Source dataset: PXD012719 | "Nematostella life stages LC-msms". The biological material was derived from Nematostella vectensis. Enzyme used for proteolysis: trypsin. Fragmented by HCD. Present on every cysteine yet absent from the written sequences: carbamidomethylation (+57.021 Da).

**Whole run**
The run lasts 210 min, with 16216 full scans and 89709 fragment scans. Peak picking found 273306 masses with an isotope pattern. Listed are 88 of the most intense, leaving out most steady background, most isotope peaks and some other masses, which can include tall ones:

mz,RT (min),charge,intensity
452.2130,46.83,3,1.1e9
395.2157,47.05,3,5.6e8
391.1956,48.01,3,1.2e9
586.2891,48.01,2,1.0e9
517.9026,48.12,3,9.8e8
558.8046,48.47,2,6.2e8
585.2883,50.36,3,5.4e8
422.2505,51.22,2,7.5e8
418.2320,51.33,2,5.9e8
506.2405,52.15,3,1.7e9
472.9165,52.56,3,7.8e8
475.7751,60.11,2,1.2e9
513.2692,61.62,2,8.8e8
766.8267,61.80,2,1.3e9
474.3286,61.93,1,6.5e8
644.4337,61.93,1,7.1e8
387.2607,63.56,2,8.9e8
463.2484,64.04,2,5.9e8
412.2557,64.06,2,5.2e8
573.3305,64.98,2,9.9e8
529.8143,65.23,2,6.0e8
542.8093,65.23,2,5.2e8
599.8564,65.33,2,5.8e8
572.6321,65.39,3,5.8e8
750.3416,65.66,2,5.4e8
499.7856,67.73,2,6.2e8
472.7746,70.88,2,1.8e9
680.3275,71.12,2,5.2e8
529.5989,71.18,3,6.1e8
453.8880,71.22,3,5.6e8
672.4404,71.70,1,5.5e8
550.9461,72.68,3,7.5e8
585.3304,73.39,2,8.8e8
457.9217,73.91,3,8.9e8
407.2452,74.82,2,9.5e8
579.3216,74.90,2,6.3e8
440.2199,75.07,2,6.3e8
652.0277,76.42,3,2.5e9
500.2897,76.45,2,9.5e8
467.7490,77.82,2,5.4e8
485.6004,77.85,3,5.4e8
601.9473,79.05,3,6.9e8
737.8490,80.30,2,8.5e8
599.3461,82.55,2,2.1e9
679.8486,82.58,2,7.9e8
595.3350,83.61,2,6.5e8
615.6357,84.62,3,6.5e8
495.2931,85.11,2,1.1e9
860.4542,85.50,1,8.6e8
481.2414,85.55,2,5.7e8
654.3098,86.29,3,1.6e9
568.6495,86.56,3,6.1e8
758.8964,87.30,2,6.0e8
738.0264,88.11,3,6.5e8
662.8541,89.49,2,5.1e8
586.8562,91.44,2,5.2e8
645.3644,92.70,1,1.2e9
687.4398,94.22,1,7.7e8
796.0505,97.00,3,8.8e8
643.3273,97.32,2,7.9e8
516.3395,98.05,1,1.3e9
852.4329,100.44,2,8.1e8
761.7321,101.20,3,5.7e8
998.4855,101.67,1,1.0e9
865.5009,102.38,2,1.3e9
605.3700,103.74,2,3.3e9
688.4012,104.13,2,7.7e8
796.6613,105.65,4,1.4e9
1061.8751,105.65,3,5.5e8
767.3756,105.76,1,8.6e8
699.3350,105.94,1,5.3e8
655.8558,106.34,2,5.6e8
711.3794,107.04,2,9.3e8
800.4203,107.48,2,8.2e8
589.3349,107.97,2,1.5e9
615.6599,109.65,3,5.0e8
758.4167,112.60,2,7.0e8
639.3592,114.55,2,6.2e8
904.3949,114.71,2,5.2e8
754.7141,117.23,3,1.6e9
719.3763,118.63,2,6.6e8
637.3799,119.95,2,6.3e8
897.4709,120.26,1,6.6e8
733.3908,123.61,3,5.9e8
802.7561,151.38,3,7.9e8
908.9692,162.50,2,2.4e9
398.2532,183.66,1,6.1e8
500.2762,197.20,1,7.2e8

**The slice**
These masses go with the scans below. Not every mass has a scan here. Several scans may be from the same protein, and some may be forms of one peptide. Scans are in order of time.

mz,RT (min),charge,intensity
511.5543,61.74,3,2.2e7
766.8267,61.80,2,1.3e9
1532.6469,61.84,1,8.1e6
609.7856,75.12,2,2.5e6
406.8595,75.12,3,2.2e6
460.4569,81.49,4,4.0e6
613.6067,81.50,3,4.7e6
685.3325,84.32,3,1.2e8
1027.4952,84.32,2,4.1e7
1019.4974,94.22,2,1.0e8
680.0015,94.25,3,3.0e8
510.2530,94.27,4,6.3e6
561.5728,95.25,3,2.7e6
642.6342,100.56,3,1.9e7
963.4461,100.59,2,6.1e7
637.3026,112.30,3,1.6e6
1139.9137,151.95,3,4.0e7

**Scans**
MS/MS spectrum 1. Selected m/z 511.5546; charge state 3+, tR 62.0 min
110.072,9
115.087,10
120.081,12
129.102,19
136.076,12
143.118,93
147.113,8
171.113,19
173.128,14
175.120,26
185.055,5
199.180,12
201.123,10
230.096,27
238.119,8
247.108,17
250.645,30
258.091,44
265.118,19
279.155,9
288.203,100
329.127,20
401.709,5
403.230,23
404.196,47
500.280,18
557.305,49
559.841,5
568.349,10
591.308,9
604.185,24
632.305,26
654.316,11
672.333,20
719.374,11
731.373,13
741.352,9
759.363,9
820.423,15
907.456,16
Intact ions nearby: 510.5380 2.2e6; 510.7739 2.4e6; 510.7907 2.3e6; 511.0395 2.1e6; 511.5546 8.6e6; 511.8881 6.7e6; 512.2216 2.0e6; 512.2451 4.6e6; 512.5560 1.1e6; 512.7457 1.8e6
Putative peptide: GIPCACDSDGPDIR
Match confidence: 0.99
Protein: N.vectensis toxin 1 5 (v1g113166, P0CH46) (or a close relative)
Fragment assignments:
110.072,9 none
115.087,10 none
120.081,12 none
129.102,19 none
136.076,12 none
143.118,93 a2
147.113,8 none
171.113,19 b2
173.128,14 none
175.120,26 y1
185.055,5 none
199.180,12 none
201.123,10 none
230.096,27 PC-CO internal
238.119,8 none
247.108,17 none
250.645,30 y4^2+
258.091,44 PC internal
265.118,19 none
279.155,9 y5^2+
288.203,100 y2
329.127,20 PCA internal
401.709,5 none
403.230,23 y3
404.196,47 none
500.280,18 y4
557.305,49 y5
559.841,5 none
568.349,10 none
591.308,9 none
604.185,24 PCACD internal
632.305,26 none
654.316,11 y6-H2O
672.333,20 y6
719.374,11 none
731.373,13 none
741.352,9 y7-H2O
759.363,9 y7
820.423,15 none
907.456,16 none

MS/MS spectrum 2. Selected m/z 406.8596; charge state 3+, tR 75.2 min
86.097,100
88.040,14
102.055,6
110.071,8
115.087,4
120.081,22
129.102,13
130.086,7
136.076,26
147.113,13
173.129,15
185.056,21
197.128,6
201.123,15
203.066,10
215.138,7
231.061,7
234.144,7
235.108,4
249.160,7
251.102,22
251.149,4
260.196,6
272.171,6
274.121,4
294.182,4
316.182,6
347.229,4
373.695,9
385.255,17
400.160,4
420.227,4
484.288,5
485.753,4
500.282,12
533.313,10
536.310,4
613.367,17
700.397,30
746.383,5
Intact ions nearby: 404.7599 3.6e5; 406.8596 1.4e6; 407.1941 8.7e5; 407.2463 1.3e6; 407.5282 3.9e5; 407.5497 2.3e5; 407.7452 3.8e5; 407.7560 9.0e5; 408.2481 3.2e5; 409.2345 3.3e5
Putative peptide: DDELDFHLSK
Match confidence: 0.99
Protein: N.vectensis toxin 1 5 (v1g113166, P0CH46)
Fragment assignments:
86.097,100 immonium L/I
88.040,14 a1
102.055,6 immonium E
110.071,8 immonium H
115.087,4 none
120.081,22 immonium F
129.102,13 y1-H2O
130.086,7 y1-NH3
136.076,26 none
147.113,13 y1
173.129,15 LS-CO internal
185.056,21 none
197.128,6 none
201.123,15 LS internal
203.066,10 a2
215.138,7 none
231.061,7 b2
234.144,7 y2
235.108,4 none
249.160,7 none
251.102,22 none
251.149,4 HL internal
260.196,6 none
272.171,6 none
274.121,4 none
294.182,4 none
316.182,6 y5^2+
347.229,4 y3
373.695,9 y6^2+
385.255,17 none
400.160,4 DFH internal
420.227,4 none
484.288,5 y4
485.753,4 y8-H2O^2+
500.282,12 none
533.313,10 none
536.310,4 none
613.367,17 none
700.397,30 none
746.383,5 y6

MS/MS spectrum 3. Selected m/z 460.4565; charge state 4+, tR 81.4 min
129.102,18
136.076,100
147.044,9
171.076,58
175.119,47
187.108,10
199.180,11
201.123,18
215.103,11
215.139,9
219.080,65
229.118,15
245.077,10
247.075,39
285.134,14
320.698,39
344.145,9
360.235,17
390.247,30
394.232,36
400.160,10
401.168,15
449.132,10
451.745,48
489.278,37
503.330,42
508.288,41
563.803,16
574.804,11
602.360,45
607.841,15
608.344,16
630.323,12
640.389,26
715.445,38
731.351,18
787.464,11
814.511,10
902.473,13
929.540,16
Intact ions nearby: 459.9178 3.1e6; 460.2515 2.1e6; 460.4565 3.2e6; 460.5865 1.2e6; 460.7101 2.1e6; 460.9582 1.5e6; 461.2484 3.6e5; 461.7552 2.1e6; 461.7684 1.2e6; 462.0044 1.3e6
Putative peptide: DMMSDDELDFHLSKR
Match confidence: 0.99
Protein: N.vectensis toxin 1 5 (v1g113166, P0CH46)
Fragment assignments:
129.102,18 none
136.076,100 none
147.044,9 none
171.076,58 none
175.119,47 y1
187.108,10 none
199.180,11 none
201.123,18 LS internal
215.103,11 none
215.139,9 none
219.080,65 a2
229.118,15 LD internal
245.077,10 DE internal
247.075,39 b2
285.134,14 FH internal
320.698,39 y5^2+
344.145,9 none
360.235,17 none
390.247,30 y3
394.232,36 y6^2+
400.160,10 DFH internal
401.168,15 none
449.132,10 MSDD internal
451.745,48 y7^2+
489.278,37 none
503.330,42 y4
508.288,41 y8^2+
563.803,16 y9-H2O^2+
574.804,11 none
602.360,45 none
607.841,15 none
608.344,16 none
630.323,12 y10^2+
640.389,26 y5
715.445,38 none
731.351,18 y12^2+
787.464,11 y6
814.511,10 none
902.473,13 none
929.540,16 none

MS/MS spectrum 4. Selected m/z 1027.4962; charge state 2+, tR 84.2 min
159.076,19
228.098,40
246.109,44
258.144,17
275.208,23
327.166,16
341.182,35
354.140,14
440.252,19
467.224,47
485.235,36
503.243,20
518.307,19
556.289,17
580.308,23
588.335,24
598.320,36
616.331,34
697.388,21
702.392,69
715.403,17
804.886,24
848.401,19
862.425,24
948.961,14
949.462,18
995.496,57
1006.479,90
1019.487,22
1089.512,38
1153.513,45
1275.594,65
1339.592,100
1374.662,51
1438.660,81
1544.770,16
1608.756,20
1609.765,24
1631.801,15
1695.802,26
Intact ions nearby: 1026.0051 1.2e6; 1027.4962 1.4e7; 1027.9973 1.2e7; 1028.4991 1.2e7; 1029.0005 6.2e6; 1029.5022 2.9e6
Putative peptide: SASLSGIVWM[Oxidation]GSCPSGWKK
Match confidence: 0.99
Protein: N.vectensis toxin 1 5 (v1g113166, P0CH46) (or a close relative)
Fragment assignments:
159.076,19 b2
228.098,40 b3-H2O
246.109,44 b3
258.144,17 LSG internal
275.208,23 y2
327.166,16 none
341.182,35 b4-H2O
354.140,14 none
440.252,19 none
467.224,47 none
485.235,36 b6-H2O
503.243,20 b6
518.307,19 y4
556.289,17 PSGWK internal
580.308,23 none
588.335,24 a7
598.320,36 b7-H2O
616.331,34 b7
697.388,21 b8-H2O
702.392,69 y6
715.403,17 b8
804.886,24 y14^2+
848.401,19 y15^2+
862.425,24 y7
948.961,14 none
949.462,18 y8
995.496,57 p-CH4SO^2+
1006.479,90 y9
1019.487,22 none
1089.512,38 y10-CH4SO
1153.513,45 y10
1275.594,65 y11-CH4SO
1339.592,100 y11
1374.662,51 y12-CH4SO
1438.660,81 y12
1544.770,16 y14-CH4SO
1608.756,20 y14
1609.765,24 y14 M+1
1631.801,15 y15-CH4SO
1695.802,26 y15

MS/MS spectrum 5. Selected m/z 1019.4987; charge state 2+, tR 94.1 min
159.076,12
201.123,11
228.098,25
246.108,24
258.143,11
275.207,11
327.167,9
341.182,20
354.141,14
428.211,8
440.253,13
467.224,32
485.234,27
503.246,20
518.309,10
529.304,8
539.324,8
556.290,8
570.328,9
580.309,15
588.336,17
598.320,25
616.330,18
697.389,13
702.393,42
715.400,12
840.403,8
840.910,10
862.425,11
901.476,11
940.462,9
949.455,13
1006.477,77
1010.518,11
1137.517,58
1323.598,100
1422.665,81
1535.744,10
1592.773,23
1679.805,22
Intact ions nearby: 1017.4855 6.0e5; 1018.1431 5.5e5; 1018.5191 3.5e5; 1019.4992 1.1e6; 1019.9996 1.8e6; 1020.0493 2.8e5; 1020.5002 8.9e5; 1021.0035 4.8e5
Relative to scan 4, the neutral mass is about 15.99 Da lighter. Shared peaks include scan 4's b7, b8, y2, y4, y6, y7, y8 and y9. Shifted by that mass: scan 4's y10 to 1137.517, y11 to 1323.598, y12 to 1422.665, y14 to 1592.773, y15 to 1679.805.
Putative peptide: SASLSGIVWMGSCPSGWKK
Match confidence: 0.99
Protein: N.vectensis toxin 1 5 (v1g113166, P0CH46) (or a close relative)
Fragment assignments:
159.076,12 b2
201.123,11 SL internal
228.098,25 b3-H2O
246.108,24 b3
258.143,11 LSG internal
275.207,11 y2
327.167,9 none
341.182,20 b4-H2O
354.141,14 none
428.211,8 b5-H2O
440.253,13 none
467.224,32 none
485.234,27 b6-H2O
503.246,20 b6
518.309,10 y4
529.304,8 none
539.324,8 none
556.290,8 PSGWK internal
570.328,9 none
580.309,15 none
588.336,17 a7
598.320,25 b7-H2O
616.330,18 b7
697.389,13 b8-H2O
702.393,42 y6
715.400,12 b8
840.403,8 y15^2+
840.910,10 y15^2+ M+1
862.425,11 y7
901.476,11 b9
940.462,9 y17^2+
949.455,13 y8
1006.477,77 y9
1010.518,11 none
1137.517,58 y10
1323.598,100 y11
1422.665,81 y12
1535.744,10 y13
1592.773,23 y14
1679.805,22 y15

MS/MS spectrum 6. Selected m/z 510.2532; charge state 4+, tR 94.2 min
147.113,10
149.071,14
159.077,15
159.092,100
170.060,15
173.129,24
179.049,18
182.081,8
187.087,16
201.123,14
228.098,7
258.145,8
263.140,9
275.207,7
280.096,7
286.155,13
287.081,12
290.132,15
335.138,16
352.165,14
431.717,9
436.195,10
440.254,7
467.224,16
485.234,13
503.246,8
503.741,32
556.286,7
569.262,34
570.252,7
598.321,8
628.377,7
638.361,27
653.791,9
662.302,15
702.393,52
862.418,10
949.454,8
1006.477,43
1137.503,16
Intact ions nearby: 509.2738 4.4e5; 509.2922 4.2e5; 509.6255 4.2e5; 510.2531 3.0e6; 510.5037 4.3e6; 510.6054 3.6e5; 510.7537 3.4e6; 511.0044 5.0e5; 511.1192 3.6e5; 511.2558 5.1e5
The same neutral mass as scan 5, in a different charge state and at about the same time. Recurring here: that scan's b2, b6, y2, y6, y7, y8 and y9.
Putative peptide: SASLSGIVWMGSCPSGWKK
Match confidence: 0.99
Protein: N.vectensis toxin 1 5 (v1g113166, P0CH46) (or a close relative)
Fragment assignments:
147.113,10 y1
149.071,14 none
159.077,15 b2
159.092,100 immonium W
170.060,15 none
173.129,24 SL-CO internal
179.049,18 none
182.081,8 none
187.087,16 none
201.123,14 SL internal
228.098,7 b3-H2O
258.145,8 LSG internal
263.140,9 none
275.207,7 y2
280.096,7 none
286.155,13 VW internal
287.081,12 none
290.132,15 none
335.138,16 none
352.165,14 none
431.717,9 y7^2+
436.195,10 none
440.254,7 none
467.224,16 none
485.234,13 b6-H2O
503.246,8 b6
503.741,32 y9^2+
556.286,7 PSGWK internal
569.262,34 y10^2+
570.252,7 none
598.321,8 b7-H2O
628.377,7 none
638.361,27 none
653.791,9 y11-NH3^2+
662.302,15 y11^2+
702.393,52 y6
862.418,10 y7
949.454,8 y8
1006.477,43 y9
1137.503,16 none

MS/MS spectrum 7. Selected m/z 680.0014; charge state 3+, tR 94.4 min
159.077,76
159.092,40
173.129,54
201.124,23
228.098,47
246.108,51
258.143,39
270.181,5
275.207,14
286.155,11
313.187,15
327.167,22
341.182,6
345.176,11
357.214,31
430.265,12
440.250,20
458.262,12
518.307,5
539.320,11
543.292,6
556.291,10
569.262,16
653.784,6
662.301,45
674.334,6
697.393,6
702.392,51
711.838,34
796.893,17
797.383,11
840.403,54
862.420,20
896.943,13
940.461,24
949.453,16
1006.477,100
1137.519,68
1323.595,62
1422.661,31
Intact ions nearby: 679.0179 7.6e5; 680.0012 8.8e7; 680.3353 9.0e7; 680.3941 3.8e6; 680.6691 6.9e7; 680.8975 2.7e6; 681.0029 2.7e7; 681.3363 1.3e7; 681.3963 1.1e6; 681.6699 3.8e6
The same neutral mass as scan 5, at another charge and at about the same time. Shared peaks include scan 5's y7, y8, y9, y10, y11, y12, y15^2+ and y17^2+.
Putative peptide: SASLSGIVWMGSCPSGWKK
Match confidence: 0.99
Protein: N.vectensis toxin 1 5 (v1g113166, P0CH46) (or a close relative)
Fragment assignments:
159.077,76 b2
159.092,40 immonium W
173.129,54 SL-CO internal
201.124,23 SL internal
228.098,47 b3-H2O
246.108,51 b3
258.143,39 LSG internal
270.181,5 GIV internal
275.207,14 y2
286.155,11 VW internal
313.187,15 none
327.167,22 none
341.182,6 b4-H2O
345.176,11 SLSG internal
357.214,31 SGIV internal
430.265,12 none
440.250,20 none
458.262,12 none
518.307,5 y4
539.320,11 none
543.292,6 none
556.291,10 PSGWK internal
569.262,16 y10^2+
653.784,6 y11-NH3^2+
662.301,45 y11^2+
674.334,6 none
697.393,6 b8-H2O
702.392,51 y6
711.838,34 y12^2+
796.893,17 y14^2+
797.383,11 none
840.403,54 y15^2+
862.420,20 y7
896.943,13 y16^2+
940.461,24 y17^2+
949.453,16 y8
1006.477,100 y9
1137.519,68 y10
1323.595,62 y11
1422.661,31 y12

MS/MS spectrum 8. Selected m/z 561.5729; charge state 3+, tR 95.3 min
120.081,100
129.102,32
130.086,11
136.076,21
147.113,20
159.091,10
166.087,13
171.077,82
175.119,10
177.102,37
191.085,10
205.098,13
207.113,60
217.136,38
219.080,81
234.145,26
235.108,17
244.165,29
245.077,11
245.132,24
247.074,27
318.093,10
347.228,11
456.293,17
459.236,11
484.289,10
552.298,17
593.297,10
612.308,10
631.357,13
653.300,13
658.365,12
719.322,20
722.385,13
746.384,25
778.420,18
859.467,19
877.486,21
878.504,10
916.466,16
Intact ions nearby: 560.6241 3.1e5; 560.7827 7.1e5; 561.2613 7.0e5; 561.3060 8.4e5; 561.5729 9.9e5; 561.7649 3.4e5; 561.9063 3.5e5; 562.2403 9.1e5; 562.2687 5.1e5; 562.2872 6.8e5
Compared with scan 3, the neutral mass is about 156.10 Da lighter. Shared peaks include that scan's b2. Moved by the same mass, divided by the ion's charge: scan 3's y3 to 234.145 (y2 here), y4 to 347.228 (y3 here), y5 to 484.289 (y4 here), y6 to 631.357 (y5 here), y12^2+ to 653.300 (y11^2+ here).
Putative peptide: DMMSDDELDFHLSK
Match confidence: 0.99
Protein: N.vectensis toxin 1 5 (v1g113166, P0CH46)
Fragment assignments:
120.081,100 immonium F
129.102,32 y1-H2O
130.086,11 y1-NH3
136.076,21 none
147.113,20 y1
159.091,10 none
166.087,13 none
171.077,82 none
175.119,10 none
177.102,37 none
191.085,10 none
205.098,13 none
207.113,60 none
217.136,38 none
219.080,81 a2
234.145,26 y2
235.108,17 none
244.165,29 none
245.077,11 none
245.132,24 none
247.074,27 b2
318.093,10 SDD internal
347.228,11 y3
456.293,17 none
459.236,11 none
484.289,10 y4
552.298,17 none
593.297,10 none
612.308,10 none
631.357,13 y5
653.300,13 y11^2+
658.365,12 none
719.322,20 none
722.385,13 none
746.384,25 y6
778.420,18 none
859.467,19 y7
877.486,21 none
878.504,10 none
916.466,16 none

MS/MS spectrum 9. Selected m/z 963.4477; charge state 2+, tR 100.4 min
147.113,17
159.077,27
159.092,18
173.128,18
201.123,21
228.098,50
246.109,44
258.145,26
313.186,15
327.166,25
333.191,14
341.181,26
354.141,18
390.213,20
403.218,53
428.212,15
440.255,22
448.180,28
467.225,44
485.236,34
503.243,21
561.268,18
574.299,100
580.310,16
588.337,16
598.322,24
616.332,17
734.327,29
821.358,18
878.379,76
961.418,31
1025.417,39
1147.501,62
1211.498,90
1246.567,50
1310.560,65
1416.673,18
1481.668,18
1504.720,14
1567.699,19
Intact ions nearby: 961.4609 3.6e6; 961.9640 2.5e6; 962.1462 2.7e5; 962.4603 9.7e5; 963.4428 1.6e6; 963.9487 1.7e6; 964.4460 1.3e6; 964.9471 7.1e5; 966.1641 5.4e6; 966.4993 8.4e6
Relative to scan 4, the neutral mass is about 128.10 Da lighter. The peaks in common include scan 4's b2, b3, b6 and b7. Moved by the same mass: that scan's y2 to 147.113 (y1 here), y4 to 390.213 (y3 here), y6 to 574.299 (y5 here), y7 to 734.327 (y6 here), y8 to 821.358 (y7 here).
Putative peptide: SASLSGIVWM[Oxidation]GSCPSGWK
Match confidence: 0.99
Protein: N.vectensis toxin 1 5 (v1g113166, P0CH46) (or a close relative)
Fragment assignments:
147.113,17 y1
159.077,27 b2
159.092,18 immonium W
173.128,18 SL-CO internal
201.123,21 SL internal
228.098,50 b3-H2O
246.109,44 b3
258.145,26 LSG internal
313.186,15 none
327.166,25 none
333.191,14 y2
341.181,26 b4-H2O
354.141,18 none
390.213,20 y3
403.218,53 none
428.212,15 b5-H2O
440.255,22 none
448.180,28 none
467.225,44 none
485.236,34 b6-H2O
503.243,21 b6
561.268,18 none
574.299,100 y5
580.310,16 none
588.337,16 a7
598.322,24 b7-H2O
616.332,17 b7
734.327,29 y6
821.358,18 y7
878.379,76 y8
961.418,31 y9-CH4SO
1025.417,39 y9
1147.501,62 y10-CH4SO
1211.498,90 y10
1246.567,50 y11-CH4SO
1310.560,65 y11
1416.673,18 y13-CH4SO
1481.668,18 none
1504.720,14 none
1567.699,19 y14

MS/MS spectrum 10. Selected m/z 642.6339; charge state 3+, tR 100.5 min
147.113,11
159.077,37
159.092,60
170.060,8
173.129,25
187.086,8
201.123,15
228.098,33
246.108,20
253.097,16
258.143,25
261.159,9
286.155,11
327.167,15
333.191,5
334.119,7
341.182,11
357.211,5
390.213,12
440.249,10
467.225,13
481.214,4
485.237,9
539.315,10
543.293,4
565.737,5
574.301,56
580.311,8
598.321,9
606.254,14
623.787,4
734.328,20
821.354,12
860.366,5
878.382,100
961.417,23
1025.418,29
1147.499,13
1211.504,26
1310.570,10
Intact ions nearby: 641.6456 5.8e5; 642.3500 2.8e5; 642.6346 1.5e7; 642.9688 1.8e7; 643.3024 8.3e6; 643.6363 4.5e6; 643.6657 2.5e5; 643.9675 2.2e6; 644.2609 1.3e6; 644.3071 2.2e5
The same neutral mass as scan 9, in a different charge state and at about the same time. The peaks in common include that scan's y3, y5, y6, y7, y8, y9, y10 and y11.
Putative peptide: SASLSGIVWM[Oxidation]GSCPSGWK
Match confidence: 0.99
Protein: N.vectensis toxin 1 5 (v1g113166, P0CH46) (or a close relative)
Fragment assignments:
147.113,11 y1
159.077,37 b2
159.092,60 immonium W
170.060,8 none
173.129,25 SL-CO internal
187.086,8 none
201.123,15 SL internal
228.098,33 b3-H2O
246.108,20 b3
253.097,16 none
258.143,25 LSG internal
261.159,9 none
286.155,11 VW internal
327.167,15 none
333.191,5 y2
334.119,7 WM[Oxidation] internal
341.182,11 b4-H2O
357.211,5 SGIV internal
390.213,12 y3
440.249,10 none
467.225,13 none
481.214,4 none
485.237,9 b6-H2O
539.315,10 none
543.293,4 none
565.737,5 none
574.301,56 y5
580.311,8 none
598.321,9 b7-H2O
606.254,14 y10^2+
623.787,4 none
734.328,20 y6
821.354,12 y7
860.366,5 y8-H2O
878.382,100 y8
961.417,23 y9-CH4SO
1025.418,29 y9
1147.499,13 y10-CH4SO
1211.504,26 y10
1310.570,10 y11

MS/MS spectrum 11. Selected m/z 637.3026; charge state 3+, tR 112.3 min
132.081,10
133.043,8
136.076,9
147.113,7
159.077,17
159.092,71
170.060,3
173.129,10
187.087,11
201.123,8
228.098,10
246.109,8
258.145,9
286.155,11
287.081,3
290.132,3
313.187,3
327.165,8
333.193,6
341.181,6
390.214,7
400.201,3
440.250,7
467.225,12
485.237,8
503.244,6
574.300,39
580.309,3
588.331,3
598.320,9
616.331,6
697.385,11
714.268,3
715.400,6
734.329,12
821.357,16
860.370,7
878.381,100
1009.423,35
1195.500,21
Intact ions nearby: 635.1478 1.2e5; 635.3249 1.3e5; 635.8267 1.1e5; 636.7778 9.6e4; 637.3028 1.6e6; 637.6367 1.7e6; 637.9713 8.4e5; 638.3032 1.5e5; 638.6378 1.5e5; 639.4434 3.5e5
Compared with scan 10, the neutral mass is about 15.99 Da lighter. The peaks in common include scan 10's b3, y1, y2, y3, y5, y6, y7 and y8. Moved by the same mass: that scan's y9 to 1009.423, y10 to 1195.500.
Putative peptide: SASLSGIVWMGSCPSGWK
Match confidence: 0.99
Protein: N.vectensis toxin 1 5 (v1g113166, P0CH46) (or a close relative)
Fragment assignments:
132.081,10 none
133.043,8 immonium C(cam)
136.076,9 none
147.113,7 y1
159.077,17 b2
159.092,71 immonium W
170.060,3 none
173.129,10 SL-CO internal
187.087,11 none
201.123,8 SL internal
228.098,10 b3-H2O
246.109,8 b3
258.145,9 LSG internal
286.155,11 VW internal
287.081,3 none
290.132,3 none
313.187,3 none
327.165,8 none
333.193,6 y2
341.181,6 b4-H2O
390.214,7 y3
400.201,3 none
440.250,7 none
467.225,12 none
485.237,8 b6-H2O
503.244,6 b6
574.300,39 y5
580.309,3 none
588.331,3 a7
598.320,9 b7-H2O
616.331,6 b7
697.385,11 b8-H2O
714.268,3 none
715.400,6 b8
734.329,12 y6
821.357,16 y7
860.370,7 y8-H2O
878.381,100 y8
1009.423,35 y9
1195.500,21 y10

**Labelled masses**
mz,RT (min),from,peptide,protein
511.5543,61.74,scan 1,GIPCACDSDGPDIR,v1g113166 (or a close relative)
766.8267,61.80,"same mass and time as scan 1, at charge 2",GIPCACDSDGPDIR,v1g113166 (or a close relative)
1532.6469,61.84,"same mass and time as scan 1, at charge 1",GIPCACDSDGPDIR,v1g113166 (or a close relative)
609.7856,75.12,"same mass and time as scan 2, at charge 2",DDELDFHLSK,v1g113166
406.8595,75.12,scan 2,DDELDFHLSK,v1g113166
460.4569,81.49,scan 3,DMMSDDELDFHLSKR,v1g113166
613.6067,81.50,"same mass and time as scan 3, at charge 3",DMMSDDELDFHLSKR,v1g113166
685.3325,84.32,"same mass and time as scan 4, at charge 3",SASLSGIVWM[Oxidation]GSCPSGWKK,v1g113166 (or a close relative)
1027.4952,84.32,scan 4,SASLSGIVWM[Oxidation]GSCPSGWKK,v1g113166 (or a close relative)
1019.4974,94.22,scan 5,SASLSGIVWMGSCPSGWKK,v1g113166 (or a close relative)
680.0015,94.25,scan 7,SASLSGIVWMGSCPSGWKK,v1g113166 (or a close relative)
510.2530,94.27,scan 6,SASLSGIVWMGSCPSGWKK,v1g113166 (or a close relative)
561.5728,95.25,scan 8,DMMSDDELDFHLSK,v1g113166
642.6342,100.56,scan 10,SASLSGIVWM[Oxidation]GSCPSGWK,v1g113166 (or a close relative)
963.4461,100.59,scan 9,SASLSGIVWM[Oxidation]GSCPSGWK,v1g113166 (or a close relative)
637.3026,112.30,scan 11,SASLSGIVWMGSCPSGWK,v1g113166 (or a close relative)
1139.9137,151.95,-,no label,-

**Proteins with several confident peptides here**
- Scans 1, 2, 3, 4, 5, 6, 7, 8, 9, 10 and 11: 6 peptides of N.vectensis toxin 1 5 (v1g113166, P0CH46). These scans cover residues 24-71 of its 85 residues. 3 of the peptides could also come from a close relative.